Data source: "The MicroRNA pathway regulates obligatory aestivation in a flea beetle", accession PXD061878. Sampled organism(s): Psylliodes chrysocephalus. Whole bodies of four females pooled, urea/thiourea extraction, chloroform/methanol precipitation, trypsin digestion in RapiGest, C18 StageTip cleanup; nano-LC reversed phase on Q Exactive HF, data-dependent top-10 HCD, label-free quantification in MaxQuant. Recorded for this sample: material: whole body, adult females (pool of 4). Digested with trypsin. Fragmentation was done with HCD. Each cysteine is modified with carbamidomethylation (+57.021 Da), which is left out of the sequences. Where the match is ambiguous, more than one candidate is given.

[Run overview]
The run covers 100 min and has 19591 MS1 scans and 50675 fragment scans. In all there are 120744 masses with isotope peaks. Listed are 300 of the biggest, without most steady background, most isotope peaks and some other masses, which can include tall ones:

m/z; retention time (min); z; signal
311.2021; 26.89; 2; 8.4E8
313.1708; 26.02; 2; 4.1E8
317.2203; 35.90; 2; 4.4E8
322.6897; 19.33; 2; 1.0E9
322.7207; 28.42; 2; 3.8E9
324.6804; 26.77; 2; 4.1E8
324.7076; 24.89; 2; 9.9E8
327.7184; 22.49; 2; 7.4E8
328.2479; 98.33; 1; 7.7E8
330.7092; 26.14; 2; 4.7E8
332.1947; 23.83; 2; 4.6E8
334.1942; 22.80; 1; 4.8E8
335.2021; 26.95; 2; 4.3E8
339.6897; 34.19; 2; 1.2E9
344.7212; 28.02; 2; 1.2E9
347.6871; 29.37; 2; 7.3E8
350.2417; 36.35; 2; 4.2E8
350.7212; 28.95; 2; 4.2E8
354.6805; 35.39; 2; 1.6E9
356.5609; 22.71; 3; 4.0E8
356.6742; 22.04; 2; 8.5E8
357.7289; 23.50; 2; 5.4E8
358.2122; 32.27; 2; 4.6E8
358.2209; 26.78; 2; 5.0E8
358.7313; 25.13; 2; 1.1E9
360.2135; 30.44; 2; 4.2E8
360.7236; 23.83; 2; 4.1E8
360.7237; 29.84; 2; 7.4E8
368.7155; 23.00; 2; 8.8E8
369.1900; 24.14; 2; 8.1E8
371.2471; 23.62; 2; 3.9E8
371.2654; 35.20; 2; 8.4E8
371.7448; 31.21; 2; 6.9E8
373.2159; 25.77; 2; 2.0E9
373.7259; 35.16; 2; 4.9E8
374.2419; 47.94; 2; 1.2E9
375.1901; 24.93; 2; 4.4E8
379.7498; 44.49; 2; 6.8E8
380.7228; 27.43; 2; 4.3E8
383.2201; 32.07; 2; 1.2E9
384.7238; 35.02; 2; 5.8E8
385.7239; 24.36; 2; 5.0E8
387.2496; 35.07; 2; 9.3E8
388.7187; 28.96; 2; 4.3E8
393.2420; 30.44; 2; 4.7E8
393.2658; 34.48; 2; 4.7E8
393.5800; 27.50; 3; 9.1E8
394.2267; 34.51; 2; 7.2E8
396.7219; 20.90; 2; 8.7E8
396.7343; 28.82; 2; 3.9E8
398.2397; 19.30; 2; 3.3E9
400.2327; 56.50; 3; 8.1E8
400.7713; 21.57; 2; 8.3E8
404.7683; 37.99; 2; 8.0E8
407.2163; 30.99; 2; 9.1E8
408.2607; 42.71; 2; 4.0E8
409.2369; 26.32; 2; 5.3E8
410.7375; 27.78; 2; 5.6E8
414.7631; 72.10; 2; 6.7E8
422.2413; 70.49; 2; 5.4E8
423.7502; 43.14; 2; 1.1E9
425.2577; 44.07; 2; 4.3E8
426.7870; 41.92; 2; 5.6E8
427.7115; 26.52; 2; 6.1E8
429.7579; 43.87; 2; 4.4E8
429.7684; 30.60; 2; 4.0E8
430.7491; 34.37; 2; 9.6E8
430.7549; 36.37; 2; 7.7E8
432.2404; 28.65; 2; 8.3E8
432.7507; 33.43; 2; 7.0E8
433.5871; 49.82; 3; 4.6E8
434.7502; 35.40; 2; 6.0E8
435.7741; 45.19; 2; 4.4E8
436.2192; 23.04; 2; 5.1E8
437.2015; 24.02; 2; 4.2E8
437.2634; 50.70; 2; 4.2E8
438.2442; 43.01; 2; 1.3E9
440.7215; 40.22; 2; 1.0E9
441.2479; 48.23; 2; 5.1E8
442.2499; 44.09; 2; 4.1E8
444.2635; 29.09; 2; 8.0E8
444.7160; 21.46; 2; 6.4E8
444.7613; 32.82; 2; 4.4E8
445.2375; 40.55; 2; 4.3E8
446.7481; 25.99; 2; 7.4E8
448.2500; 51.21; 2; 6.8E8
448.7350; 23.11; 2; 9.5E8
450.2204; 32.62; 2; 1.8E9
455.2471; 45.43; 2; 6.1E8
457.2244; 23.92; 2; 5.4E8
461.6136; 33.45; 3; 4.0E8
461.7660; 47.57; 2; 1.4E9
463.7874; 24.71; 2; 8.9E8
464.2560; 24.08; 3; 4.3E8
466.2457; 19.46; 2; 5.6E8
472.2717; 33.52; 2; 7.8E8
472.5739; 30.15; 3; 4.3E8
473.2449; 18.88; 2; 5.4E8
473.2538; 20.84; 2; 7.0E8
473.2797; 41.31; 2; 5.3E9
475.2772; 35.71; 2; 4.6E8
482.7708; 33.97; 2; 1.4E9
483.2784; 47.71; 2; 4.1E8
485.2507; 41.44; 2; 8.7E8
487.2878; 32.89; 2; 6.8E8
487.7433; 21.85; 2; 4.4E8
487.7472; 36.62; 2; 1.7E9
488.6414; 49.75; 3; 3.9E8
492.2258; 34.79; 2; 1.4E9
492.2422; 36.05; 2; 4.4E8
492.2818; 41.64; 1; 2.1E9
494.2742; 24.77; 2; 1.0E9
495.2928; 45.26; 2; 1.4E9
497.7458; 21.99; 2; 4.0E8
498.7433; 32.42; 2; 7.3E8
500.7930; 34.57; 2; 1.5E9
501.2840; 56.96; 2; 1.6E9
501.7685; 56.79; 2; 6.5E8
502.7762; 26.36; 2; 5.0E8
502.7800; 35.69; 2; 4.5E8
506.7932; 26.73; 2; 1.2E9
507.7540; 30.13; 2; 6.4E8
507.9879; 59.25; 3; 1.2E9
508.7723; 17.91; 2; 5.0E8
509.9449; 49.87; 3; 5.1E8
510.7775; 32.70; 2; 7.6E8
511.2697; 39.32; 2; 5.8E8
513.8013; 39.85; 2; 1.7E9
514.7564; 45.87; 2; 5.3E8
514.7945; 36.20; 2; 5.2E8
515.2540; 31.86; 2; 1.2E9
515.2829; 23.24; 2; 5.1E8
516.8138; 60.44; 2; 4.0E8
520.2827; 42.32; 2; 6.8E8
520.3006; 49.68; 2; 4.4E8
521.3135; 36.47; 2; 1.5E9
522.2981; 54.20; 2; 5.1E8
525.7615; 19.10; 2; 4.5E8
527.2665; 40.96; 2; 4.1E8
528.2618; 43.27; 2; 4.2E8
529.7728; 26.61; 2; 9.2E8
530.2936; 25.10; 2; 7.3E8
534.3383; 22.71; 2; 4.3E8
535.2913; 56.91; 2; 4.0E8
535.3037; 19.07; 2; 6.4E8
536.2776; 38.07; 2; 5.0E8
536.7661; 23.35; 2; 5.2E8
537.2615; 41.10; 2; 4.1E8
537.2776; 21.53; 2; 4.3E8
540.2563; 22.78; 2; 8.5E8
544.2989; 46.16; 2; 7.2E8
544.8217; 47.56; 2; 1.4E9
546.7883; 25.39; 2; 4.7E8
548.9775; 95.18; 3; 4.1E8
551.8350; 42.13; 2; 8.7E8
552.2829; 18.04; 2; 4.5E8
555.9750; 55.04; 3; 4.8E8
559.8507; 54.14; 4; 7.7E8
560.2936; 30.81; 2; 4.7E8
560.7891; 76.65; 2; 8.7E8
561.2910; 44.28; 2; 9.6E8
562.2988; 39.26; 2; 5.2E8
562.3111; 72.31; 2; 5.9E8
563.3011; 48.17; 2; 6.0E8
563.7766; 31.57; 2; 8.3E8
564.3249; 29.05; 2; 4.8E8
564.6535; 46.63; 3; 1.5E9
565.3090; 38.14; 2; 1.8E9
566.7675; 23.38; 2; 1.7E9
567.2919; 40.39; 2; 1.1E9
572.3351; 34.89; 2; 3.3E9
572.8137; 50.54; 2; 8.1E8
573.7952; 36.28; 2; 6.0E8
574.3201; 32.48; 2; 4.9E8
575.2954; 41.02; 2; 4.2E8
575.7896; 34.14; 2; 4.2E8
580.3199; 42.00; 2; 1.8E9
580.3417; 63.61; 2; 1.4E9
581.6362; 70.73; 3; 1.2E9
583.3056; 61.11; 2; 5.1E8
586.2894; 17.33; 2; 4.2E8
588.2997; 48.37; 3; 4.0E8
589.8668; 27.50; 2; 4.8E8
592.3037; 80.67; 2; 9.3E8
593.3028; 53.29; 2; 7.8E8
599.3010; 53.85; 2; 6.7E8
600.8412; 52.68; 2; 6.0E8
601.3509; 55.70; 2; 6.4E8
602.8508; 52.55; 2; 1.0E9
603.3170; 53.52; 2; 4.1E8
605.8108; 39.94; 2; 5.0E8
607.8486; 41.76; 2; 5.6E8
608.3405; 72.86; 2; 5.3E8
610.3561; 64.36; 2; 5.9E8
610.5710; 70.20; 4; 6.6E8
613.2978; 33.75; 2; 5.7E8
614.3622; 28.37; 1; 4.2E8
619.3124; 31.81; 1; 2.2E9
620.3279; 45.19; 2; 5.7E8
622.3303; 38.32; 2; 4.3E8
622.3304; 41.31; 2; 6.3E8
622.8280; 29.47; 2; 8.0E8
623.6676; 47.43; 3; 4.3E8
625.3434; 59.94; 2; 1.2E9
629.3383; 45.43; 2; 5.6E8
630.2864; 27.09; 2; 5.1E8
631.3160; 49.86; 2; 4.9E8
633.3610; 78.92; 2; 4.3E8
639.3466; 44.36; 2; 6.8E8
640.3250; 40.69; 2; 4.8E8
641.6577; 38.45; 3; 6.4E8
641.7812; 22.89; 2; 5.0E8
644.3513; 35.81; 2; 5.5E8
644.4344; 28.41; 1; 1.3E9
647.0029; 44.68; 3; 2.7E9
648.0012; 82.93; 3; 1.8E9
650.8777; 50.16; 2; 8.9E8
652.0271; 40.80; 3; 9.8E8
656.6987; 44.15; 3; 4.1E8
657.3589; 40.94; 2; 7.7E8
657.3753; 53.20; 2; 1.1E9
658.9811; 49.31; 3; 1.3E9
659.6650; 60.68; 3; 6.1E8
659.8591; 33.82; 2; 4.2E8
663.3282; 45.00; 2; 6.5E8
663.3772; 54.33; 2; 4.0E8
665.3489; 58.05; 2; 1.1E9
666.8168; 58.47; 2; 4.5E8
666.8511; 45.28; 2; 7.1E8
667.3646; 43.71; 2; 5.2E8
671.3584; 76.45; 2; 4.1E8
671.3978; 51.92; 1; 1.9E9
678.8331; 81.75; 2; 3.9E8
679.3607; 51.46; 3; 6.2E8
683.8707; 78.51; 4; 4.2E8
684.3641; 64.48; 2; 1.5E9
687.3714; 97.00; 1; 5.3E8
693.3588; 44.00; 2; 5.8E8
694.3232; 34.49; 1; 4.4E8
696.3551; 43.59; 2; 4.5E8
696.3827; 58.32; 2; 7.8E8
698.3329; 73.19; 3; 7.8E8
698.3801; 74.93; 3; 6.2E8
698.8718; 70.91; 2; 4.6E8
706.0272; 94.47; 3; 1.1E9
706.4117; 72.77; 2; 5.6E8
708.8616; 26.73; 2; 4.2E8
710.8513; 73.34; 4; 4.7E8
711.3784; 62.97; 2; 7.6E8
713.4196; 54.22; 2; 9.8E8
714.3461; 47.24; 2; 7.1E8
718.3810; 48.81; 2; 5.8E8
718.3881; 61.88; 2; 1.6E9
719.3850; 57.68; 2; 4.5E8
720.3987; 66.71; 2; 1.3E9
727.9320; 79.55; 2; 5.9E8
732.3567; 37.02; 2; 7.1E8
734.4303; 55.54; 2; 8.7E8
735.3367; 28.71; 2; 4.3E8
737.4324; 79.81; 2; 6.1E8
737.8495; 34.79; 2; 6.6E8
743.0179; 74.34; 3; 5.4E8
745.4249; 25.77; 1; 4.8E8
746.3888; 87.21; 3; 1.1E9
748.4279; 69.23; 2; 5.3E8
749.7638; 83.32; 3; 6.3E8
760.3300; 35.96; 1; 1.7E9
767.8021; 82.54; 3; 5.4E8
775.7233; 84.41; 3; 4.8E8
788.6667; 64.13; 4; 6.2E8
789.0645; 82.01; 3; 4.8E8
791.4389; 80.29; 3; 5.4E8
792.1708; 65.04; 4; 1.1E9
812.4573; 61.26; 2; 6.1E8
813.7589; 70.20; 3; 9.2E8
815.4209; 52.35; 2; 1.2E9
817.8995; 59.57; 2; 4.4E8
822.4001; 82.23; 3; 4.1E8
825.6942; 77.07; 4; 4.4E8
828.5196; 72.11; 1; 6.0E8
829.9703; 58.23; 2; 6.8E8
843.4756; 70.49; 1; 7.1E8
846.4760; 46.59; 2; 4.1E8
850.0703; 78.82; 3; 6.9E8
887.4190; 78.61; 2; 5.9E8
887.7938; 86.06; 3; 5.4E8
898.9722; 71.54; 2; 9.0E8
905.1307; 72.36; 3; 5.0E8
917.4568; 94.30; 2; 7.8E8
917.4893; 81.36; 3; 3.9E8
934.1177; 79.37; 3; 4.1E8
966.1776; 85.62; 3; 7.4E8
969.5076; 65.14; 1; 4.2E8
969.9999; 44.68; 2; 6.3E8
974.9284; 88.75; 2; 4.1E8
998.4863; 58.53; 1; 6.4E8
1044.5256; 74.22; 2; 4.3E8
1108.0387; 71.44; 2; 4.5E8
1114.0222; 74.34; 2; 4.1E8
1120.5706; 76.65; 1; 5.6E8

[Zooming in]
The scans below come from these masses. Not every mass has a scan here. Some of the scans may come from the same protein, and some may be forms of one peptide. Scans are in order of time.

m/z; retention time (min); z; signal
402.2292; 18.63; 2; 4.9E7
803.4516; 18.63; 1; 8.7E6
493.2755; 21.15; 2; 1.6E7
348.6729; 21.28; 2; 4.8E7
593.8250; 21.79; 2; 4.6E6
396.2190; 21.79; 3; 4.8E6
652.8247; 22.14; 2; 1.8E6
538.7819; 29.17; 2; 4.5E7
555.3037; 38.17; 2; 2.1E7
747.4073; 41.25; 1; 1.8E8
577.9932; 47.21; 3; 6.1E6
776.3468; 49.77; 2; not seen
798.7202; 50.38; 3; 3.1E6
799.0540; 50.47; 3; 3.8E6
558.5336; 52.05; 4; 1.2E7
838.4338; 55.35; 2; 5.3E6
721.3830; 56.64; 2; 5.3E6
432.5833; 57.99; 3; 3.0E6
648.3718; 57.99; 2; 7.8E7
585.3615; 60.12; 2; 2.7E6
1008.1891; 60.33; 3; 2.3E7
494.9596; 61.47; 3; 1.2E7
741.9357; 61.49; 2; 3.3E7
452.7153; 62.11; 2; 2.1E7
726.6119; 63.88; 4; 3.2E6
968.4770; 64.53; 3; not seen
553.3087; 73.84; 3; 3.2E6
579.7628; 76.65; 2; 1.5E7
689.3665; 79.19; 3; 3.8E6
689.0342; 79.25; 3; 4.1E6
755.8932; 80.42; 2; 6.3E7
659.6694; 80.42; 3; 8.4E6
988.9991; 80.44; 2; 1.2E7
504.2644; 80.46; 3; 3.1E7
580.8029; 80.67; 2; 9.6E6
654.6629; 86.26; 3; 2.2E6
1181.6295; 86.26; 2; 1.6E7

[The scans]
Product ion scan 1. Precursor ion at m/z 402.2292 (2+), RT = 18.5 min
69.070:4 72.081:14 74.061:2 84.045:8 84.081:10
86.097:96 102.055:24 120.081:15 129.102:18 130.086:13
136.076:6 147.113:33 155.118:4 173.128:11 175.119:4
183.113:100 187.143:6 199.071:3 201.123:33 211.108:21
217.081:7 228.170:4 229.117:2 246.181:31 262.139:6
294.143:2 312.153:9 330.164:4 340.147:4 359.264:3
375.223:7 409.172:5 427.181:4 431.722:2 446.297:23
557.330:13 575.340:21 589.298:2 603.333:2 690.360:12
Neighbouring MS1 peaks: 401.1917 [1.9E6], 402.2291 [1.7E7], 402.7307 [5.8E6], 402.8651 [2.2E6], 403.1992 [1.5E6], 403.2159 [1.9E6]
Top candidate: ISEVLDK
Match confidence: very likely, 90%
Other possibilities: EVESIVK (long shot, 5%)
Protein: Peroxisomal multifunctional enzyme type 2 (PSYICH_LOCUS8535, A0A9P0GF57)
Annotated peaks for the leading candidate: 183.11 -> b(2)-H2O, 86.10 -> immonium L/I, 201.12 -> b(2), 147.11 -> y(1), 102.06 -> immonium E, 211.11 -> internal EV-H2O, 129.10 -> y(1)-H2O, 72.08 -> immonium V, 130.09 -> y(1)-NH3, 690.36 -> y(6), 173.13 -> a(2), 84.08 -> immonium K-NH3, 312.15 -> b(3)-H2O, 84.05 -> immonium E-H2O, 375.22 -> y(3), 217.08 -> internal SE, 262.14 -> y(2), 330.16 -> b(3), 199.07 -> internal SE-H2O, 603.33 -> y(5), 229.12 -> internal EV

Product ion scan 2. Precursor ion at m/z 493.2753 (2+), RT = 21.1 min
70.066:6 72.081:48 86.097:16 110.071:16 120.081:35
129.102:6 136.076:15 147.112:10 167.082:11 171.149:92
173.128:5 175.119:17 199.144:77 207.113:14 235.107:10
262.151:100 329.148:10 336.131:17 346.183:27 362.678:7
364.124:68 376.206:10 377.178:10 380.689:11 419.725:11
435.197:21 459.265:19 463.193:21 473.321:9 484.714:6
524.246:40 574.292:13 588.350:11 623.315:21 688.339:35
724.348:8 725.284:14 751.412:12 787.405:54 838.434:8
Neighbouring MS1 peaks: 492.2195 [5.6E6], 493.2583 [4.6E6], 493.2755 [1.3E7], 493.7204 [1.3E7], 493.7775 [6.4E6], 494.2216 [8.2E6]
Top candidate: VVVNDLGGGR
Match confidence: near certain, 99%
Other possibilities: -
Protein: Peroxisomal multifunctional enzyme type 2 (PSYICH_LOCUS8535, A0A9P0GF57)
Annotated peaks: 171.15 -> a(2), 199.14 -> b(2), 787.41 -> y(8), 72.08 -> immonium V, 688.34 -> y(7), 346.18 -> y(4), 459.27 -> y(5), 175.12 -> y(1), 86.10 -> immonium L/I, 574.29 -> y(6), 329.15 -> internal VND

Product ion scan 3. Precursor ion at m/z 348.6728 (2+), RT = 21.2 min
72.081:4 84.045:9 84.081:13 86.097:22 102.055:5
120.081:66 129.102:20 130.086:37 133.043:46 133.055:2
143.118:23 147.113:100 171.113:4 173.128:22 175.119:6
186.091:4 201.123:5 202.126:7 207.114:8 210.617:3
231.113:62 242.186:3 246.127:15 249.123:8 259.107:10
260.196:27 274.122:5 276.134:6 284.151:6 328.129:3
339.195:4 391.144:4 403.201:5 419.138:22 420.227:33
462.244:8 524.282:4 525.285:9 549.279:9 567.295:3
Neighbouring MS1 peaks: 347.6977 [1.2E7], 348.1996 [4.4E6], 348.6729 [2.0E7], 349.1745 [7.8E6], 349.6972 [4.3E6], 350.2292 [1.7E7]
Top candidate: none found

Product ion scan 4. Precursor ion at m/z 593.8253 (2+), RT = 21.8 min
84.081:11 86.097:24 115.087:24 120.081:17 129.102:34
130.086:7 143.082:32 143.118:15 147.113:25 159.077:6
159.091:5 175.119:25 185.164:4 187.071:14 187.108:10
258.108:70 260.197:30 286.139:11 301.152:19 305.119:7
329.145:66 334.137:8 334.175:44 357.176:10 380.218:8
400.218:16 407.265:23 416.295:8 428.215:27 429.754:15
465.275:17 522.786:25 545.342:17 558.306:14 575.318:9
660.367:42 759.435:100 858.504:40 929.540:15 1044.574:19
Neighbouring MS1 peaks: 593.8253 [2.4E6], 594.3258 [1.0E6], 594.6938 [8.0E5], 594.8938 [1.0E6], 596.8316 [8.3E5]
Top candidate: AADAVVDEIKR
Match confidence: near certain, 99%
Other possibilities: -
Protein: Peroxisomal multifunctional enzyme type 2 (PSYICH_LOCUS8535, A0A9P0GF57)
Annotated peaks: 759.44 -> y(6), 258.11 -> b(3), 329.15 -> b(4), 660.37 -> y(5), 858.50 -> y(7), 143.08 -> b(2), 428.22 -> b(5), 522.79 -> y(9)++, 175.12 -> y(1), 86.10 -> immonium L/I, 115.09 -> a(2), 1044.57 -> y(9), 301.15 -> a(4), 545.34 -> y(4), 465.28 -> y(8)++, 400.22 -> a(5), 929.54 -> y(8), 429.75 -> y(7)++, 558.31 -> y(10)++, 187.07 -> internal AD, 84.08 -> immonium K-NH3, 286.14 -> internal DAV, 357.18 -> internal ADAV, 416.30 -> y(3), 380.22 -> y(6)++, 159.08 -> internal AD-CO

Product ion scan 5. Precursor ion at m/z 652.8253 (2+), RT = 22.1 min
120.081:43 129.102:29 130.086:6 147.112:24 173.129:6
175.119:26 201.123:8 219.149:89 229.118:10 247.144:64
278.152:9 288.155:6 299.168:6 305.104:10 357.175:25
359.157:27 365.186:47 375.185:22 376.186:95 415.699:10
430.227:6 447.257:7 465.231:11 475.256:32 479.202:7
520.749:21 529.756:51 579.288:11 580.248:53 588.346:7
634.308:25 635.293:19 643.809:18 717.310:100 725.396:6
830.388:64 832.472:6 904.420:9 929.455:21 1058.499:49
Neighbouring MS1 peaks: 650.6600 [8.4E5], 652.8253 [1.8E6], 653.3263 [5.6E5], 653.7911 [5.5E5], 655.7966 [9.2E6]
Top candidate: FVEVIHTCSGR
Match confidence: near certain, 99%
Other possibilities: -
Protein: Lipase domain-containing protein (PSYICH_LOCUS5024, A0A9P0CQW0)
Annotated peaks: 717.31 -> y(6), 376.19 -> b(3), 219.15 -> a(2), 247.14 -> b(2), 830.39 -> y(7), 580.25 -> y(5), 529.76 -> y(9)++, 1058.50 -> y(9), 120.08 -> immonium F, 475.26 -> b(4), 359.16 -> y(6)++, 175.12 -> y(1), 520.75 -> y(9)-H2O++, 929.46 -> y(8), 643.81 -> precursor-H2O++, 579.29 -> y(10)++, 465.23 -> y(8)++, 415.70 -> y(7)++, 229.12 -> internal VE, 201.12 -> internal VE-CO, 447.26 -> a(4), 588.35 -> b(5), 479.20 -> y(4), 725.40 -> b(6)

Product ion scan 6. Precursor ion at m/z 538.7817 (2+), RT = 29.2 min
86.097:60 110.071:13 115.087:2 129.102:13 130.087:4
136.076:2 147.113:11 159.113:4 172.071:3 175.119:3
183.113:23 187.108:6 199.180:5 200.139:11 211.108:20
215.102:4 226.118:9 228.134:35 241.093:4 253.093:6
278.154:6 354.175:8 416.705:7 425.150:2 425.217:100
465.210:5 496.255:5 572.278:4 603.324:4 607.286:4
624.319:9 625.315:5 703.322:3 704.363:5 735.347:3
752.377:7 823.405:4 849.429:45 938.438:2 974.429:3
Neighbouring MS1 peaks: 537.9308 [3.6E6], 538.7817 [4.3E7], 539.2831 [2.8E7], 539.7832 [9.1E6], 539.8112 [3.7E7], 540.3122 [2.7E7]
Top candidate: LNPQQAFMK
Match confidence: near certain, 99%
Other possibilities: -
Protein: Peroxisomal multifunctional enzyme type 2 (PSYICH_LOCUS8535, A0A9P0GF57)
Annotated peaks: 425.22 -> y(3), 86.10 -> immonium L/I, 849.43 -> y(7), 228.13 -> b(2), 211.11 -> b(2)-NH3, 129.10 -> y(1)-H2O, 200.14 -> a(2), 147.11 -> y(1), 624.32 -> y(5), 226.12 -> internal PQ, 354.18 -> internal PQQ, 752.38 -> y(6), 416.71 -> y(7)-NH3++, 278.15 -> y(2), 496.26 -> y(4), 130.09 -> y(1)-NH3, 607.29 -> y(5)-NH3, 703.32 -> internal PQQAFM, 735.35 -> y(6)-NH3

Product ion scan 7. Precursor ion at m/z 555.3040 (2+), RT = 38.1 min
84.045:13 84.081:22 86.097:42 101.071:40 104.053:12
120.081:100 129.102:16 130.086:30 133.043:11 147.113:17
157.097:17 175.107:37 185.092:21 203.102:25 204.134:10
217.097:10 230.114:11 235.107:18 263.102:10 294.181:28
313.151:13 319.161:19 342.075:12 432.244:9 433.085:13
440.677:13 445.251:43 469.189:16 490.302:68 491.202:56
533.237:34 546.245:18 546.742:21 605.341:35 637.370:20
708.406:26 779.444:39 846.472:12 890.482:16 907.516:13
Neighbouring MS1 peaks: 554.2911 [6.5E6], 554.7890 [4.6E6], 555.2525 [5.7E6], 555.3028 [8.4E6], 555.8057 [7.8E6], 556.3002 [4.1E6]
Top candidate: TTQAAFPVFK
Match confidence: near certain, 99%
Other possibilities: -
Protein: Peroxisomal multifunctional enzyme type 2 (PSYICH_LOCUS8535, A0A9P0GF57)
Annotated peaks: 120.08 -> immonium F, 490.30 -> y(4), 101.07 -> immonium Q, 779.44 -> y(7), 175.11 -> a(2), 130.09 -> y(1)-NH3, 294.18 -> y(2), 708.41 -> y(6), 203.10 -> b(2), 84.08 -> immonium K-NH3, 185.09 -> b(2)-H2O, 637.37 -> y(5), 147.11 -> y(1), 890.48 -> y(8)-NH3, 129.10 -> y(1)-H2O, 313.15 -> b(3)-H2O, 84.05 -> immonium Q-NH3, 230.11 -> internal TQ

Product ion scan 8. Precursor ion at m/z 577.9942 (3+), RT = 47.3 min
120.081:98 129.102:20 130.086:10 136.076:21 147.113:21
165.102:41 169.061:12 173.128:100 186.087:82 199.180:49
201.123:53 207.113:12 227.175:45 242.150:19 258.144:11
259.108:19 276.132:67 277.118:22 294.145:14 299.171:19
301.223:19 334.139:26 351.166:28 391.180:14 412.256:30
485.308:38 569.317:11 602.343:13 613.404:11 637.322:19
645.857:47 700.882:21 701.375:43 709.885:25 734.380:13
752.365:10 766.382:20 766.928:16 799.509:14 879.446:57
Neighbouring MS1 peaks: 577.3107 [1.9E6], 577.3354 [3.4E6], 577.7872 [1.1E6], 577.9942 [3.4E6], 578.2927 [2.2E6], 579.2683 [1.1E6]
Top candidate: unidentified

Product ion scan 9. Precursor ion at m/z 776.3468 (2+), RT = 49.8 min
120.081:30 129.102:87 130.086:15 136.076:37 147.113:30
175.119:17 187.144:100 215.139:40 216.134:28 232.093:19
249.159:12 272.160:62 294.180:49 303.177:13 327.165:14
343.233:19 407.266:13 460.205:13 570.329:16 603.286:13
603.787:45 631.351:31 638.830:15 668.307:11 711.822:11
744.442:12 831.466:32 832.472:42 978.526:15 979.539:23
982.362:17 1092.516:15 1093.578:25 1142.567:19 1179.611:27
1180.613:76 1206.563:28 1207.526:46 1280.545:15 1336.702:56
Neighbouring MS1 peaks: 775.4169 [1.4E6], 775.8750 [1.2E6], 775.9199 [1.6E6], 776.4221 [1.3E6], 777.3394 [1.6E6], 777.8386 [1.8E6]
Top candidate: (+42.01)-SSKDDEYDYLFK
Match confidence: near certain, 99%
Other possibilities: -
Protein: Ras-related protein Rab-11A (PSYICH_LOCUS8720, A0A9P0CXD7)
Annotated peaks: 129.10 -> y(1)-H2O, 294.18 -> y(2), 1207.53 -> y(9), 136.08 -> immonium Y, 147.11 -> y(1), 120.08 -> immonium F, 982.36 -> b(8), 570.33 -> y(4), 130.09 -> y(1)-NH3, 327.17 -> b(3)-H2O, 460.21 -> b(4), 407.27 -> y(3), 668.31 -> y(10)++, 711.82 -> y(11)++
Probably co-isolated: TIGVSNFSISQIQR (2+, m/z 775.42): 175.12 -> y(1), 215.14 -> b(2), 272.16 -> b(3), 303.18 -> y(2), 631.35 -> y(5), 831.47 -> y(7), 1179.61 -> y(10)

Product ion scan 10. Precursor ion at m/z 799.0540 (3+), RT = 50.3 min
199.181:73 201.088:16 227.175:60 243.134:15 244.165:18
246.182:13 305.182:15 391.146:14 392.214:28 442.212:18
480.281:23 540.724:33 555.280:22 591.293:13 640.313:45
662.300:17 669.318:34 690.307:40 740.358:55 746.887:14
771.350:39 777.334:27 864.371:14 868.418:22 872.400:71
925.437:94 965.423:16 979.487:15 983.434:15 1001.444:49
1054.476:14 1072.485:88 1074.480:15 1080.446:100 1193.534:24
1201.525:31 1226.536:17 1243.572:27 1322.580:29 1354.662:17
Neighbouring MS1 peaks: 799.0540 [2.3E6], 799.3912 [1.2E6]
Top candidate: IIMTASNSGLYGNFGQANYSSAK at M+1
Match confidence: very likely, 90%
Other possibilities: -
Protein: Peroxisomal multifunctional enzyme type 2 (PSYICH_LOCUS8535, A0A9P0GF57)
Annotated peaks: 925.44 -> y(9), 199.18 -> a(2), 227.18 -> b(2), 740.36 -> y(7), 669.32 -> y(6), 392.21 -> y(4), 1243.57 -> y(12), 868.42 -> y(8), 555.28 -> y(5), 1226.54 -> y(12)-NH3, 305.18 -> y(3)

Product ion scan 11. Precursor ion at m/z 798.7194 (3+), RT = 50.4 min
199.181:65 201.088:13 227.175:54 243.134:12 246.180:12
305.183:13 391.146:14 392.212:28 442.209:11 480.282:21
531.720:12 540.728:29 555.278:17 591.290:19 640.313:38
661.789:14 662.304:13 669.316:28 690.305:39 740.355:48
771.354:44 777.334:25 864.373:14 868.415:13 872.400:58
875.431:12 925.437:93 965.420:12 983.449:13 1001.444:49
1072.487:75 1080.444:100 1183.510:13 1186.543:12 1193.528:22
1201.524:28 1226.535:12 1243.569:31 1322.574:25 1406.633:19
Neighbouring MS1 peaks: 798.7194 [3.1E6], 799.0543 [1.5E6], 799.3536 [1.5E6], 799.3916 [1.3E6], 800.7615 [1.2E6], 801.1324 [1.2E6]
Top candidate: IIMTASNSGLYGNFGQANYSSAK
Match confidence: near certain, 99%
Other possibilities: -
Protein: Peroxisomal multifunctional enzyme type 2 (PSYICH_LOCUS8535, A0A9P0GF57)
Annotated peaks: 925.44 -> y(9), 199.18 -> a(2), 227.18 -> b(2), 740.36 -> y(7), 1243.57 -> y(12), 392.21 -> y(4), 669.32 -> y(6), 1406.63 -> y(13), 555.28 -> y(5), 305.18 -> y(3), 868.42 -> y(8), 1226.54 -> y(12)-NH3, 875.43 -> b(9), 1186.54 -> y(11)

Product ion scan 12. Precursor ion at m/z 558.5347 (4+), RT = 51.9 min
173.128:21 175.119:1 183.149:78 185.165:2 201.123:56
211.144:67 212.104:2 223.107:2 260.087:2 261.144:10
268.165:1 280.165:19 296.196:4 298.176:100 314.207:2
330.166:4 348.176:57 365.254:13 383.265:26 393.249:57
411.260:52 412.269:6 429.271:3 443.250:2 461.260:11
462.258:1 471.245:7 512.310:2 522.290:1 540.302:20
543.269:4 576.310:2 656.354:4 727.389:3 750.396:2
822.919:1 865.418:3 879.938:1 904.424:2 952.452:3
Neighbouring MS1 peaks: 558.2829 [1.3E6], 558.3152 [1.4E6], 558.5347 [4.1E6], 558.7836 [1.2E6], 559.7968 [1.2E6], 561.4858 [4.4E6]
Top candidate: LSGDVNPLHIDPNMALMAGHK at M+1
Match confidence: very likely, 90%
Other possibilities: -
Protein: Peroxisomal multifunctional enzyme type 2 (PSYICH_LOCUS8535, A0A9P0GF57)
Annotated peaks: 201.12 -> b(2), 173.13 -> a(2), 656.35 -> y(6), 543.27 -> y(5), 727.39 -> y(7), 879.94 -> y(16)++, 822.92 -> y(15)++

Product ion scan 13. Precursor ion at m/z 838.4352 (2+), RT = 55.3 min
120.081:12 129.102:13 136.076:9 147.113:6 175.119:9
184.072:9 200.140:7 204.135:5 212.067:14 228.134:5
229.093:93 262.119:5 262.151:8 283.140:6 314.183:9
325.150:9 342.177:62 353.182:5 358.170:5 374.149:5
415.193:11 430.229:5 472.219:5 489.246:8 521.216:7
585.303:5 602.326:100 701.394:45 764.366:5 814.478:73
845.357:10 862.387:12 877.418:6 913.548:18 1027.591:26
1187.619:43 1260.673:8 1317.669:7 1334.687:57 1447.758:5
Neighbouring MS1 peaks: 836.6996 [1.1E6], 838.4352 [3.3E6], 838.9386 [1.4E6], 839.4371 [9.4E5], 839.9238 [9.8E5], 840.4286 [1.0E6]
Top candidate: NNIFCNVIVPTAASR
Match confidence: near certain, 99%
Other possibilities: -
Protein: Peroxisomal multifunctional enzyme type 2 (PSYICH_LOCUS8535, A0A9P0GF57)
Annotated peaks: 602.33 -> y(6), 229.09 -> b(2), 814.48 -> y(8), 342.18 -> b(3), 1334.69 -> y(12), 701.39 -> y(7), 1187.62 -> y(11), 1027.59 -> y(10), 913.55 -> y(9), 212.07 -> b(2)-NH3, 862.39 -> b(7), 120.08 -> immonium F, 845.36 -> b(7)-NH3, 314.18 -> a(3), 175.12 -> y(1), 325.15 -> b(3)-NH3, 262.15 -> y(2), 489.25 -> b(4), 1317.67 -> y(12)-NH3, 200.14 -> internal NI-CO, 521.22 -> internal FCNV, 374.15 -> internal CNV, 228.13 -> internal NI, 585.30 -> y(6)-NH3, 472.22 -> b(4)-NH3

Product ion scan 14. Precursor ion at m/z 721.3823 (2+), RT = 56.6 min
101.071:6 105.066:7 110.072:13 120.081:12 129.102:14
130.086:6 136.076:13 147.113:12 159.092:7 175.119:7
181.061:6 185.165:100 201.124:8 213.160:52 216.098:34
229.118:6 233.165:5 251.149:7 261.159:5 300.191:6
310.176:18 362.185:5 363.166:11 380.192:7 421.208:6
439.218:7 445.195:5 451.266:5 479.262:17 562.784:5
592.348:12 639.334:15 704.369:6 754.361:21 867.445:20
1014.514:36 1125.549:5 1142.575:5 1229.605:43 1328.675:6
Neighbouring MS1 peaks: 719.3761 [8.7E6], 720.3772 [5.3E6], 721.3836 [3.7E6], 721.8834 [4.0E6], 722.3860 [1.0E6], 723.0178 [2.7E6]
Top candidate: IVSQFIDSLEYK
Match confidence: near certain, 99%
Other possibilities: -
Protein: Lipase domain-containing protein (PSYICH_LOCUS5024, A0A9P0CQW0)
Annotated peaks: 185.17 -> a(2), 213.16 -> b(2), 1229.61 -> y(10), 1014.51 -> y(8), 216.10 -> internal SQ, 754.36 -> y(6), 867.45 -> y(7), 310.18 -> y(2), 639.33 -> y(5), 129.10 -> y(1)-H2O, 136.08 -> immonium Y, 120.08 -> immonium F, 147.11 -> y(1), 363.17 -> internal SQF, 201.12 -> internal SL, 439.22 -> y(3), 101.07 -> immonium Q, 229.12 -> internal ID, 421.21 -> y(3)-H2O, 130.09 -> y(1)-NH3, 300.19 -> b(3), 1328.68 -> y(11), 261.16 -> internal FI, 562.78 -> y(9)-H2O++, 233.17 -> internal FI-CO, 1125.55 -> y(9)-NH3, 1142.58 -> y(9), 445.20 -> internal DSLE

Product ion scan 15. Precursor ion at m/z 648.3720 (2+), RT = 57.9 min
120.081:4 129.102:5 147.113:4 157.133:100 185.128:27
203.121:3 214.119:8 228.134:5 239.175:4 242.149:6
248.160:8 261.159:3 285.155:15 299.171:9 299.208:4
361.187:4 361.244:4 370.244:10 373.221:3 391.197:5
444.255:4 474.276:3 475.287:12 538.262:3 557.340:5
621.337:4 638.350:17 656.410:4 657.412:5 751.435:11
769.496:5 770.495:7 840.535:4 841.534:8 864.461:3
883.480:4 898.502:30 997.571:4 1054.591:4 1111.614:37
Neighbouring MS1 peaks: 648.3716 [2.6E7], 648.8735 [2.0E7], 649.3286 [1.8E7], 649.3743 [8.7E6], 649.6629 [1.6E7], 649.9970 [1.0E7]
Top candidate: AIGGVFLYNITK
Match confidence: near certain, 99%
Other possibilities: -
Protein: Peroxisomal multifunctional enzyme type 2 (PSYICH_LOCUS8535, A0A9P0GF57)
Annotated peaks: 157.13 -> a(2), 1111.61 -> y(10), 898.50 -> y(7), 185.13 -> b(2), 638.35 -> y(5), 475.29 -> y(4), 751.44 -> y(6), 299.17 -> b(4), 248.16 -> y(2), 214.12 -> internal GGV, 242.15 -> b(3), 228.13 -> internal NI, 391.20 -> internal LYN, 129.10 -> y(1)-H2O, 147.11 -> y(1), 1054.59 -> y(9), 120.08 -> immonium F, 361.24 -> y(3), 997.57 -> y(8), 361.19 -> internal GGVF, 538.26 -> internal FLYN, 261.16 -> internal FL

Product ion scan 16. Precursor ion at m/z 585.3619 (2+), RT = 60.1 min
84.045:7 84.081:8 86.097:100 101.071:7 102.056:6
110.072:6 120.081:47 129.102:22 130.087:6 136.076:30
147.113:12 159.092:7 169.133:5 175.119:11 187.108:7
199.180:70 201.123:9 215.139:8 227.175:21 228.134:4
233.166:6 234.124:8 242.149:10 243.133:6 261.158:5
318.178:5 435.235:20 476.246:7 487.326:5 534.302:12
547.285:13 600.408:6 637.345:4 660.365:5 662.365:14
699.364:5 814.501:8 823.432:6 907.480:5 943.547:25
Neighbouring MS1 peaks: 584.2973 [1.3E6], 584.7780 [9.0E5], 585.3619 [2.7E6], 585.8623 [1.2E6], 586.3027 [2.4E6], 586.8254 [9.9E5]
Top candidate: LIEDVIQIVK
Match confidence: near certain, 99%
Other possibilities: -
Protein: Exocyst complex component 2 (PSYICH_LOCUS10558, A0A9P0GGP5)
Annotated peaks: 86.10 -> immonium L/I, 199.18 -> a(2), 943.55 -> y(8), 129.10 -> y(1)-H2O, 227.18 -> b(2), 147.11 -> y(1), 242.15 -> internal IQ, 84.08 -> immonium K-NH3, 814.50 -> y(7), 215.14 -> internal IE-CO, 101.07 -> immonium Q, 84.05 -> immonium E-H2O, 243.13 -> internal IE, 130.09 -> y(1)-NH3, 600.41 -> y(5), 102.06 -> immonium E, 487.33 -> y(4)

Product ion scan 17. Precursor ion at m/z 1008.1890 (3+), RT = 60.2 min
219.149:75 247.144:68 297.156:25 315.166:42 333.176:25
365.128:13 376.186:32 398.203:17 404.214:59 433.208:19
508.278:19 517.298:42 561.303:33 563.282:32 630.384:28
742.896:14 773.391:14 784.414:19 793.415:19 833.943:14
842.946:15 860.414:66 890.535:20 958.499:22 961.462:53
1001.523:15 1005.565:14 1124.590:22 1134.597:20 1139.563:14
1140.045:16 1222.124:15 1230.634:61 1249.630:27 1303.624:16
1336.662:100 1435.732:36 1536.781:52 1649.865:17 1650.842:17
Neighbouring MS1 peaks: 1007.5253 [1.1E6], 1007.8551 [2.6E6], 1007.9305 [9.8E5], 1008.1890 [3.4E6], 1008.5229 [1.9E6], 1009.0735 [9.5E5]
Top candidate: VFEGKPDGKPNTTLTVSDEDFLLLAEGK at M+2
Match confidence: near certain, 99%
Other possibilities: -
Protein: Peroxisomal multifunctional enzyme type 2 (PSYICH_LOCUS8535, A0A9P0GF57)
Annotated peaks: 1336.66 -> y(12), 219.15 -> a(2), 247.14 -> b(2), 1230.63 -> y(23)++, 404.21 -> y(4), 1536.78 -> y(14), 517.30 -> y(5), 315.17 -> y(3)-H2O, 1435.73 -> y(13), 561.30 -> b(5), 376.19 -> b(3), 630.38 -> y(6), 1249.63 -> y(11), 333.18 -> y(3), 958.50 -> b(9), 1124.59 -> y(21)++, 890.54 -> y(8), 1134.60 -> y(10), 784.41 -> b(15)-H2O++, 433.21 -> b(4), 793.42 -> b(15)++, 1649.87 -> y(15), 398.20 -> internal GKPD, 1001.52 -> precursor-H2O+++, 842.95 -> b(16)++, 1222.12 -> y(23)-NH3++, 742.90 -> b(14)++, 1005.57 -> y(9), 833.94 -> b(16)-H2O++

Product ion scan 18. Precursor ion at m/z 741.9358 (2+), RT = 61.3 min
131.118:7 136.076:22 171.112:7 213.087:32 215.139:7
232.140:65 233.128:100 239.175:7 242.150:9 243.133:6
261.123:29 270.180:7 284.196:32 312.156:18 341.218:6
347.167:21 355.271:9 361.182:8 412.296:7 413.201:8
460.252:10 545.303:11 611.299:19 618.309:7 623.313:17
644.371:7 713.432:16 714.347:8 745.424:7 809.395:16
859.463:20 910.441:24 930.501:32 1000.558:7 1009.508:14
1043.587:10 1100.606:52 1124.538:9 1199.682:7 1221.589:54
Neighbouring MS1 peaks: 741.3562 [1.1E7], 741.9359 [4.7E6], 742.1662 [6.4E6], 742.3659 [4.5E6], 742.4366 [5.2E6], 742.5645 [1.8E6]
Top candidate: LGLVGLANTVAIEGR
Match confidence: near certain, 99%
Other possibilities: -
Protein: Peroxisomal multifunctional enzyme type 2 (PSYICH_LOCUS8535, A0A9P0GF57)
Annotated peaks: 232.14 -> y(2), 1100.61 -> y(11), 930.50 -> y(9), 284.20 -> b(3), 859.46 -> y(8), 545.30 -> y(5), 1043.59 -> y(10), 242.15 -> internal GLA, 361.18 -> y(3), 1199.68 -> y(12), 270.18 -> internal GLV, 745.42 -> y(7), 171.11 -> b(2), 644.37 -> y(6), 341.22 -> internal VGLA

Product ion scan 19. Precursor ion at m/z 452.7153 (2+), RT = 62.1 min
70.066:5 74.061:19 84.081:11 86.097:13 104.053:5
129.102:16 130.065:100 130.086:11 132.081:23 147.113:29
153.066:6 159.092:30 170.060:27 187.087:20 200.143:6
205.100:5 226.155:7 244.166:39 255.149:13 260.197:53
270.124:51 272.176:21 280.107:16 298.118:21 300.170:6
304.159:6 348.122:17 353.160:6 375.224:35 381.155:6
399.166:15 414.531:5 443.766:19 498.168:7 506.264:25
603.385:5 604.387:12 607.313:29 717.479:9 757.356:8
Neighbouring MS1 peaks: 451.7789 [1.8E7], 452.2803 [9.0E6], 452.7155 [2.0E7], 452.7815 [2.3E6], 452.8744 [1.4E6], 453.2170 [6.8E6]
Top candidate: (-17.03)-QWTMDLK
Match confidence: near certain, 99%
Other possibilities: -
Protein: Peroxisomal multifunctional enzyme type 2 (PSYICH_LOCUS8535, A0A9P0GF57)
Annotated peaks: 260.20 -> y(2), 270.12 -> a(2), 375.22 -> y(3), 159.09 -> immonium W, 147.11 -> y(1), 607.31 -> y(5), 506.26 -> y(4), 298.12 -> b(2), 74.06 -> immonium T, 348.12 -> internal TMD, 280.11 -> b(2)-H2O, 129.10 -> y(1)-H2O, 399.17 -> b(3), 86.10 -> immonium L/I, 130.09 -> y(1)-NH3, 84.08 -> immonium K-NH3, 304.16 -> y(5)++, 381.16 -> b(3)-H2O, 104.05 -> immonium M

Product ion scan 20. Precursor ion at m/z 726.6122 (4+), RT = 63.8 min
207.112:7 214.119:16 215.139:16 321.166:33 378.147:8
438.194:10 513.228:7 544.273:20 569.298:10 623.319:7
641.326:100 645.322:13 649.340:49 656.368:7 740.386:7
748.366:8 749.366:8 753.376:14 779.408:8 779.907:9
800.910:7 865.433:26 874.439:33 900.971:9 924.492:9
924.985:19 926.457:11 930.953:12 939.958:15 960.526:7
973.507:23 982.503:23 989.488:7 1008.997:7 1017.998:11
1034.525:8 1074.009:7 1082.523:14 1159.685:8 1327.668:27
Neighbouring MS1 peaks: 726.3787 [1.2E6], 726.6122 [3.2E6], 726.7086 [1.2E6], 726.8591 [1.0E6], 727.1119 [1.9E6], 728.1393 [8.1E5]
Top candidate: EIGLEQVLHGEHYIEMVGEVPPQDGK
Match confidence: very likely, 90%
Other possibilities: -
Protein: Peroxisomal multifunctional enzyme type 2 (PSYICH_LOCUS8535, A0A9P0GF57)
Annotated peaks: 641.33 -> y(6), 321.17 -> y(6)++, 874.44 -> b(15)++, 865.43 -> b(15)-H2O++, 544.27 -> y(5), 215.14 -> a(2), 939.96 -> b(16)++, 1082.52 -> b(19)++, 753.38 -> b(13)++, 930.95 -> b(16)-H2O++, 926.46 -> y(9), 1018.00 -> b(18)++, 1009.00 -> b(18)-H2O++, 800.91 -> b(14)-H2O++, 1074.01 -> b(19)-NH3++, 623.32 -> y(6)-H2O, 989.49 -> b(17)++

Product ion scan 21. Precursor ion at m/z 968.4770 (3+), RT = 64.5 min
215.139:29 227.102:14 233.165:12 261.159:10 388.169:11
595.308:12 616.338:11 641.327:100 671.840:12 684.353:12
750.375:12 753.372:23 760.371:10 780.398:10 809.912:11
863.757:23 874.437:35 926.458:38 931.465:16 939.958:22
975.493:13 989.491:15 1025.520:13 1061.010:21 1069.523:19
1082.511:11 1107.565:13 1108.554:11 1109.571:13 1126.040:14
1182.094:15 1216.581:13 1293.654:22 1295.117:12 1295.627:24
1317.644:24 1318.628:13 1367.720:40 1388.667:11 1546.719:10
Same neutral mass as scan 20, in a different charge state. Recurring here: scan 20's b(13)++, b(15)++, b(16)++, b(17)++, b(19)++, y(6) and y(9).
Top candidate: EIGLEQVLHGEHYIEMVGEVPPQDGK
Match confidence: very likely, 90%
Other possibilities: -
Protein: Peroxisomal multifunctional enzyme type 2 (PSYICH_LOCUS8535, A0A9P0GF57)
Annotated peaks: 641.33 -> y(6), 926.46 -> y(9), 874.44 -> b(15)++, 215.14 -> a(2), 753.37 -> b(13)++, 939.96 -> b(16)++, 989.49 -> b(17)++, 1025.52 -> y(10), 671.84 -> b(12)++, 1108.55 -> y(20)-H2O++, 809.91 -> b(14)++, 1082.51 -> b(19)++

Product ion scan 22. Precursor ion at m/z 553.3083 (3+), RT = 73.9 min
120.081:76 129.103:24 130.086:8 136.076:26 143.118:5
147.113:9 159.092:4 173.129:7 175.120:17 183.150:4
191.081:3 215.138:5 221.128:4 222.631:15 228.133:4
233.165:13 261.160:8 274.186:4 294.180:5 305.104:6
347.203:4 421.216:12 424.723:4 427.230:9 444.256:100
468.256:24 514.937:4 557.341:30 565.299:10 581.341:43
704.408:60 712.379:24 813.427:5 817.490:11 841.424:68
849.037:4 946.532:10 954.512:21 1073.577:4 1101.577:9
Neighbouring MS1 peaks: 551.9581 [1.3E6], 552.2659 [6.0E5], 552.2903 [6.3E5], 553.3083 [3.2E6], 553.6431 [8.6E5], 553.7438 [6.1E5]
Top candidate: RVPDLMEIFLPATR
Match confidence: near certain, 99%
Other possibilities: -
Protein: AP-1 complex subunit gamma (PSYICH_LOCUS2400, A0A9P0G8Y9)
Annotated peaks: 444.26 -> y(4), 120.08 -> b(2)-NH3++, 841.42 -> b(7), 704.41 -> y(6), 581.34 -> b(5), 557.34 -> y(5), 712.38 -> b(6), 468.26 -> b(4), 954.51 -> b(8), 175.12 -> y(1), 222.63 -> y(4)++, 233.17 -> internal IF-CO, 421.22 -> b(7)++, 817.49 -> y(7), 946.53 -> y(8), 427.23 -> y(4)-NH3, 1101.58 -> b(9), 261.16 -> internal IF, 813.43 -> a(7), 347.20 -> y(3), 1073.58 -> a(9)

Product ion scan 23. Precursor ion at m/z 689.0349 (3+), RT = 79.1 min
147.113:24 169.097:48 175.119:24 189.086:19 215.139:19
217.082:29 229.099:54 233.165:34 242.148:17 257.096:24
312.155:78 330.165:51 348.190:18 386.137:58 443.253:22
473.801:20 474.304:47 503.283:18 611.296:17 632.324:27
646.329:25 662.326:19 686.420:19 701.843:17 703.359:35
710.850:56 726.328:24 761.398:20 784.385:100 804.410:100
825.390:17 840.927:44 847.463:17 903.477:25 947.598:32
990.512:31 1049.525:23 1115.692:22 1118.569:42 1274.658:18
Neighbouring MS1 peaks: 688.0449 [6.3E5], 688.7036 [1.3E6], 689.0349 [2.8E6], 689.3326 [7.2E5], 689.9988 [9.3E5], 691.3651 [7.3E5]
Top candidate: DTILYALGVGASVTAENELK at M+1
Match confidence: near certain, 99%
Other possibilities: -
Protein: Peroxisomal multifunctional enzyme type 2 (PSYICH_LOCUS8535, A0A9P0GF57)
Annotated peaks: 804.41 -> y(7), 312.16 -> b(3)-H2O, 330.17 -> b(3), 1118.57 -> y(11), 703.36 -> y(6), 990.51 -> y(9), 217.08 -> b(2), 632.32 -> y(5), 903.48 -> y(8), 147.11 -> y(1), 443.25 -> b(4), 189.09 -> a(2), 215.14 -> internal TI, 348.19 -> internal LYA, 503.28 -> y(4), 1274.66 -> y(13), 242.15 -> internal ALG, 847.46 -> b(8)

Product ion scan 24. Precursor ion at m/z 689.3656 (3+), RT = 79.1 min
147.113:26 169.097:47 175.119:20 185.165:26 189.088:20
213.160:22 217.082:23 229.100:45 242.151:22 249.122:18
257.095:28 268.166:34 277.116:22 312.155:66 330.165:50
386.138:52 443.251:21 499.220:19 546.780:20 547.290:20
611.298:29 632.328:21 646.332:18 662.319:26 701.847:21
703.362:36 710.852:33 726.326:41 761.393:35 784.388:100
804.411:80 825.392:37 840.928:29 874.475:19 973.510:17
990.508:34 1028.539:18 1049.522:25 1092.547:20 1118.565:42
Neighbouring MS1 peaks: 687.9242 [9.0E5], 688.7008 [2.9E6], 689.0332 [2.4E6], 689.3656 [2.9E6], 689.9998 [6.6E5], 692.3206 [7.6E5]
Top candidate: DTILYALGVGASVTAENELK at M+2
Match confidence: very likely, 90%
Other possibilities: -
Protein: Peroxisomal multifunctional enzyme type 2 (PSYICH_LOCUS8535, A0A9P0GF57)
Annotated peaks: 804.41 -> y(7), 312.16 -> b(3)-H2O, 330.17 -> b(3), 1118.57 -> y(11), 703.36 -> y(6), 990.51 -> y(9), 147.11 -> y(1), 217.08 -> b(2), 242.15 -> internal ALG, 443.25 -> b(4), 632.33 -> y(5), 189.09 -> a(2)

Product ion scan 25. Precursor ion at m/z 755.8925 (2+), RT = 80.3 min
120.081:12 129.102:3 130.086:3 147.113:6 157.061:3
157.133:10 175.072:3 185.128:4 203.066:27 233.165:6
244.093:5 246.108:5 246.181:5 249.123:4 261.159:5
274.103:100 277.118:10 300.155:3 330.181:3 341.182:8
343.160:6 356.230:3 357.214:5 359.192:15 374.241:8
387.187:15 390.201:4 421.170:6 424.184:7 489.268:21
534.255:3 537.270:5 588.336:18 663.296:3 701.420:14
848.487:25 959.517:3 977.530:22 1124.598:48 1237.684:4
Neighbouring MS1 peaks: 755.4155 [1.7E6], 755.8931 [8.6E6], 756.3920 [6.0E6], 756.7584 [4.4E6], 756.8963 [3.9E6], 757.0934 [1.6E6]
Top candidate: SDAIFEFIVDQVK
Match confidence: near certain, 99%
Other possibilities: -
Protein: Peroxisomal multifunctional enzyme type 2 (PSYICH_LOCUS8535, A0A9P0GF57)
Annotated peaks: 274.10 -> b(3), 1124.60 -> y(9), 203.07 -> b(2), 848.49 -> y(7), 977.53 -> y(8), 489.27 -> y(4), 588.34 -> y(5), 359.19 -> a(4), 387.19 -> b(4), 701.42 -> y(6), 120.08 -> immonium F, 157.13 -> internal AI-CO, 277.12 -> internal FE, 374.24 -> y(3), 424.18 -> internal FEF, 147.11 -> y(1), 343.16 -> internal VDQ, 233.17 -> internal IF-CO, 246.11 -> a(3), 261.16 -> internal IF, 244.09 -> internal DQ, 537.27 -> internal IFEF, 357.21 -> y(3)-NH3, 246.18 -> y(2), 185.13 -> internal AI, 1237.68 -> y(10), 390.20 -> internal IFE, 249.12 -> internal FE-CO, 129.10 -> y(1)-H2O, 300.16 -> internal DAI, 534.26 -> b(5), 175.07 -> a(2), 356.23 -> y(3)-H2O, 130.09 -> y(1)-NH3, 663.30 -> b(6), 959.52 -> y(8)-H2O

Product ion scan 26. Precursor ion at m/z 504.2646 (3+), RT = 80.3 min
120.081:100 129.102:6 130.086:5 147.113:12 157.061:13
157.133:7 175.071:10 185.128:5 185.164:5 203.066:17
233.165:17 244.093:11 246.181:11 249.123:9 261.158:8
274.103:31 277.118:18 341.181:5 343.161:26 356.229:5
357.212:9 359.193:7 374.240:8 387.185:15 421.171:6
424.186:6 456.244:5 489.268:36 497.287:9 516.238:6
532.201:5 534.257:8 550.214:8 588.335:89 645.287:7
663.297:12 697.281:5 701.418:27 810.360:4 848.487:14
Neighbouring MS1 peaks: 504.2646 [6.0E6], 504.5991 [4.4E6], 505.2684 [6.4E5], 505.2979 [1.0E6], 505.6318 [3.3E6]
Same neutral mass as scan 25, in a different charge state and at about the same time. Shared peaks include that scan's b(6), y(1), y(2), y(3), y(4), y(5), y(6) and y(7).
Top candidate: SDAIFEFIVDQVK
Match confidence: near certain, 99%
Other possibilities: -
Protein: Peroxisomal multifunctional enzyme type 2 (PSYICH_LOCUS8535, A0A9P0GF57)
Annotated peaks: 120.08 -> immonium F, 588.34 -> y(5), 489.27 -> y(4), 274.10 -> b(3), 701.42 -> y(6), 343.16 -> internal VDQ, 277.12 -> internal FE, 203.07 -> b(2), 233.17 -> internal IF-CO, 387.19 -> b(4), 848.49 -> y(7), 663.30 -> b(6), 147.11 -> y(1), 246.18 -> y(2), 244.09 -> internal DQ, 175.07 -> a(2), 357.21 -> y(3)-NH3, 249.12 -> internal FE-CO, 374.24 -> y(3), 534.26 -> b(5), 261.16 -> internal IF, 157.13 -> internal AI-CO, 645.29 -> b(6)-H2O, 359.19 -> a(4), 129.10 -> y(1)-H2O, 424.19 -> internal FEF, 356.23 -> y(3)-H2O, 130.09 -> y(1)-NH3, 185.13 -> internal AI, 456.24 -> internal IVDQ, 810.36 -> b(7)

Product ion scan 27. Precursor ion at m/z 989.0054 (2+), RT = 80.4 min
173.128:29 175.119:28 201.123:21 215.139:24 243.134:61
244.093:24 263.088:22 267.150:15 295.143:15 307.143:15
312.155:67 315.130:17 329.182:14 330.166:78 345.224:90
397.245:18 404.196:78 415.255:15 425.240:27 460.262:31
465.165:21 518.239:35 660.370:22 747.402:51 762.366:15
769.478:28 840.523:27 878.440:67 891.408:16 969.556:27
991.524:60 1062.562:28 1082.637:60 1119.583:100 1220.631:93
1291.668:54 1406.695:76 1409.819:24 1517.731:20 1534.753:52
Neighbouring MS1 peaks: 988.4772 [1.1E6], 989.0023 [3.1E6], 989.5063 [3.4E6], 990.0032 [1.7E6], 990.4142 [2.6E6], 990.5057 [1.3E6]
Top candidate: LESIQDATGALMSSLDGLR
Match confidence: near certain, 99%
Other possibilities: -
Protein: Peroxisomal multifunctional enzyme type 2 (PSYICH_LOCUS8535, A0A9P0GF57)
Annotated peaks: 1119.58 -> y(11), 1220.63 -> y(12), 345.22 -> y(3), 330.17 -> b(3), 1406.70 -> y(14), 312.16 -> b(3)-H2O, 878.44 -> y(8), 243.13 -> b(2), 991.52 -> y(9), 1291.67 -> y(13), 1534.75 -> y(15), 747.40 -> y(7), 173.13 -> internal SI-CO, 1062.56 -> y(10), 175.12 -> y(1), 425.24 -> b(4)-H2O, 244.09 -> internal QD, 215.14 -> a(2), 660.37 -> y(6), 201.12 -> internal SI, 315.13 -> internal QDA, 329.18 -> internal SIQ

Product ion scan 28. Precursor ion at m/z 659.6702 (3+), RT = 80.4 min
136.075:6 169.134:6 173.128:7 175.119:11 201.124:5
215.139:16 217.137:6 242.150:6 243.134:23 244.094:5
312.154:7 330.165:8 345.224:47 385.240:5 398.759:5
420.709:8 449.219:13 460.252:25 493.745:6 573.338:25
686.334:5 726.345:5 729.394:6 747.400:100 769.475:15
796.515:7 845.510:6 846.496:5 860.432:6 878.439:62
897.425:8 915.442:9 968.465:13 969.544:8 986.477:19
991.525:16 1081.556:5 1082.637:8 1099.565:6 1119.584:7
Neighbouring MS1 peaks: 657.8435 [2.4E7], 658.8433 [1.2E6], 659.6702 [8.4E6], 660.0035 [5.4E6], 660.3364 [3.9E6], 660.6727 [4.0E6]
Same neutral mass as scan 27, at another charge and at about the same time. Shared peaks include scan 27's b(2), b(3), y(1), y(3), y(7), y(8), y(9) and y(11).
Top candidate: LESIQDATGALMSSLDGLR
Match confidence: near certain, 99%
Other possibilities: -
Protein: Peroxisomal multifunctional enzyme type 2 (PSYICH_LOCUS8535, A0A9P0GF57)
Annotated peaks: 747.40 -> y(7), 878.44 -> y(8), 345.22 -> y(3), 573.34 -> y(5), 460.25 -> y(4), 243.13 -> b(2), 986.48 -> b(10), 991.53 -> y(9), 215.14 -> a(2), 968.47 -> b(10)-H2O, 175.12 -> y(1), 915.44 -> b(9), 897.43 -> b(9)-H2O, 330.17 -> b(3), 312.15 -> b(3)-H2O, 173.13 -> internal SI-CO, 1119.58 -> y(11), 1099.57 -> b(11), 860.43 -> y(8)-H2O, 242.15 -> internal IQ, 729.39 -> y(7)-H2O, 201.12 -> internal SI, 686.33 -> b(6), 244.09 -> internal QD, 1081.56 -> b(11)-H2O

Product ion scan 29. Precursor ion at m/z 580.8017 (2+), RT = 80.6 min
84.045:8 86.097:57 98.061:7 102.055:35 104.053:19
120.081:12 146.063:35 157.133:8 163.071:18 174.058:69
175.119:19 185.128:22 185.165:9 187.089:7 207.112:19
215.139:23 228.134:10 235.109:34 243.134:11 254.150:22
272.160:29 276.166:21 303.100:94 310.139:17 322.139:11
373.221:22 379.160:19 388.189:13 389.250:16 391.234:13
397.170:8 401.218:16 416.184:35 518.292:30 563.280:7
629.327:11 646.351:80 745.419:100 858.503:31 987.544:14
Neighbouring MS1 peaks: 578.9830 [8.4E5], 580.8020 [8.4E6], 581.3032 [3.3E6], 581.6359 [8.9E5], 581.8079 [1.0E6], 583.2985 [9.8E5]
Top candidate: (+42.01)-MEIVQEITR
Match confidence: near certain, 99%
Other possibilities: -
Protein: Triadin (PSYICH_LOCUS7369, A0A9P0G8C4)
Annotated peaks: 745.42 -> y(6), 303.10 -> b(2), 646.35 -> y(5), 174.06 -> b(1), 86.10 -> immonium L/I, 102.06 -> immonium E, 146.06 -> a(1), 416.18 -> b(3), 858.50 -> y(7), 518.29 -> y(4), 215.14 -> internal IT, 276.17 -> y(2), 104.05 -> immonium M, 175.12 -> y(1), 389.25 -> y(3), 987.54 -> y(8), 388.19 -> a(3), 629.33 -> y(5)-NH3, 243.13 -> internal EI, 228.13 -> internal VQ, 84.05 -> immonium E-H2O

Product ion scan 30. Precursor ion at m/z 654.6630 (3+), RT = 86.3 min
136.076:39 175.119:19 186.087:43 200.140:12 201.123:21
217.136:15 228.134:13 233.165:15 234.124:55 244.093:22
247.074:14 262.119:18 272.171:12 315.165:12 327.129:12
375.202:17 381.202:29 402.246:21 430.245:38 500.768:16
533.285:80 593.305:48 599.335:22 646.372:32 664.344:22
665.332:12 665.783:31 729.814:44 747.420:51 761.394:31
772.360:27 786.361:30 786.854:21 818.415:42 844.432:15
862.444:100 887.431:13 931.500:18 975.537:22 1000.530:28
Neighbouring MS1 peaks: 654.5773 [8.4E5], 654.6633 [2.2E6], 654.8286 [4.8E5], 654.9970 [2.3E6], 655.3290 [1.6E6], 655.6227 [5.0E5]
Top candidate: ANLNSIMDQIDTLMNLR
Match confidence: near certain, 99%
Other possibilities: -
Protein: Exocyst complex component 2 (PSYICH_LOCUS10558, A0A9P0GGP5)
Annotated peaks: 862.44 -> y(7), 533.29 -> y(4), 747.42 -> y(6), 186.09 -> b(2), 646.37 -> y(5), 975.54 -> y(8), 402.25 -> y(3), 175.12 -> y(1), 844.43 -> y(7)-H2O, 315.17 -> internal LNS

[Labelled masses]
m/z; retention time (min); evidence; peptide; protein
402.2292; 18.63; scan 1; ISEVLDK; Peroxisomal multifunctional enzyme type 2 (A0A9P0GF57)
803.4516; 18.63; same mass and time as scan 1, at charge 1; ISEVLDK; Peroxisomal multifunctional enzyme type 2 (A0A9P0GF57)
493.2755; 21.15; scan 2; VVVNDLGGGR; Peroxisomal multifunctional enzyme type 2 (A0A9P0GF57)
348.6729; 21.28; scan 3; unknown; -
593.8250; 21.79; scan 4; AADAVVDEIKR; Peroxisomal multifunctional enzyme type 2 (A0A9P0GF57)
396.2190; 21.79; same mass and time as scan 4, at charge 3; AADAVVDEIKR; Peroxisomal multifunctional enzyme type 2 (A0A9P0GF57)
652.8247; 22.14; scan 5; FVEVIHTCSGR; Lipase domain-containing protein (A0A9P0CQW0)
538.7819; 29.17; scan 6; LNPQQAFMK; Peroxisomal multifunctional enzyme type 2 (A0A9P0GF57)
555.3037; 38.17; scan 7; TTQAAFPVFK; Peroxisomal multifunctional enzyme type 2 (A0A9P0GF57)
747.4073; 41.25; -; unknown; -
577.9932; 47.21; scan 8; unknown; -
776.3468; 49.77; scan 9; (+42.01)-SSKDDEYDYLFK; Ras-related protein Rab-11A (A0A9P0CXD7)
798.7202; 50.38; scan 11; IIMTASNSGLYGNFGQANYSSAK; Peroxisomal multifunctional enzyme type 2 (A0A9P0GF57)
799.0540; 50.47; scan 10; IIMTASNSGLYGNFGQANYSSAK at M+1; Peroxisomal multifunctional enzyme type 2 (A0A9P0GF57)
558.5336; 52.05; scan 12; LSGDVNPLHIDPNMALMAGHK at M+1; Peroxisomal multifunctional enzyme type 2 (A0A9P0GF57)
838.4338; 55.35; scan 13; NNIFCNVIVPTAASR; Peroxisomal multifunctional enzyme type 2 (A0A9P0GF57)
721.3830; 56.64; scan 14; IVSQFIDSLEYK; Lipase domain-containing protein (A0A9P0CQW0)
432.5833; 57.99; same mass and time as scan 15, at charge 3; AIGGVFLYNITK; Peroxisomal multifunctional enzyme type 2 (A0A9P0GF57)
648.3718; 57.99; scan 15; AIGGVFLYNITK; Peroxisomal multifunctional enzyme type 2 (A0A9P0GF57)
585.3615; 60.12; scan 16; LIEDVIQIVK; Exocyst complex component 2 (A0A9P0GGP5)
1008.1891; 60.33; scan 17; VFEGKPDGKPNTTLTVSDEDFLLLAEGK at M+2; Peroxisomal multifunctional enzyme type 2 (A0A9P0GF57)
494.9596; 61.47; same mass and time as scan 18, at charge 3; LGLVGLANTVAIEGR; Peroxisomal multifunctional enzyme type 2 (A0A9P0GF57)
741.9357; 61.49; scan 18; LGLVGLANTVAIEGR; Peroxisomal multifunctional enzyme type 2 (A0A9P0GF57)
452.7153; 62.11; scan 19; (-17.03)-QWTMDLK; Peroxisomal multifunctional enzyme type 2 (A0A9P0GF57)
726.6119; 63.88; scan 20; EIGLEQVLHGEHYIEMVGEVPPQDGK; Peroxisomal multifunctional enzyme type 2 (A0A9P0GF57)
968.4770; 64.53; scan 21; EIGLEQVLHGEHYIEMVGEVPPQDGK; Peroxisomal multifunctional enzyme type 2 (A0A9P0GF57)
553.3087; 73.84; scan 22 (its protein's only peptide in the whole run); RVPDLMEIFLPATR; AP-1 complex subunit gamma (A0A9P0G8Y9) (rests on one peptide)
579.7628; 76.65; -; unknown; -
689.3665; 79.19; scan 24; DTILYALGVGASVTAENELK at M+2; Peroxisomal multifunctional enzyme type 2 (A0A9P0GF57)
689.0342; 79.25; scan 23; DTILYALGVGASVTAENELK at M+1; Peroxisomal multifunctional enzyme type 2 (A0A9P0GF57)
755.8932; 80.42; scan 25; SDAIFEFIVDQVK; Peroxisomal multifunctional enzyme type 2 (A0A9P0GF57)
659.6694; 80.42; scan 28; LESIQDATGALMSSLDGLR; Peroxisomal multifunctional enzyme type 2 (A0A9P0GF57)
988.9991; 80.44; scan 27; LESIQDATGALMSSLDGLR; Peroxisomal multifunctional enzyme type 2 (A0A9P0GF57)
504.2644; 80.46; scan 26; SDAIFEFIVDQVK; Peroxisomal multifunctional enzyme type 2 (A0A9P0GF57)
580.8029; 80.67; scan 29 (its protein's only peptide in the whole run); (+42.01)-MEIVQEITR; Triadin (A0A9P0G8C4) (rests on one peptide)
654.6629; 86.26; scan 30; ANLNSIMDQIDTLMNLR; Exocyst complex component 2 (A0A9P0GGP5)
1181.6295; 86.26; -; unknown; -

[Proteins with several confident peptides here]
- Scans 1, 2, 4, 6, 7, 10, 11, 12, 13, 15, 17, 18, 19, 20, 21, 23, 24, 25, 26, 27 and 28: 16 peptides of Peroxisomal multifunctional enzyme type 2 (PSYICH_LOCUS8535, A0A9P0GF57). These scans cover residues 35-44, 53-63, 129-138, 145-182, 184-198, 285-303, 323-342, 380-405, 412-418, 491-511, 609-621, 629-640, 647-653 and 657-693 of its 719 residues.
- Scans 5 and 14: 2 peptides of Lipase domain-containing protein (PSYICH_LOCUS5024, A0A9P0CQW0). These scans cover residues 152-163 and 223-233 of its 276 residues.
- Scans 16 and 30: 2 peptides of Exocyst complex component 2 (PSYICH_LOCUS10558, A0A9P0GGP5). These scans cover residues 202-218 and 584-593 of its 881 residues.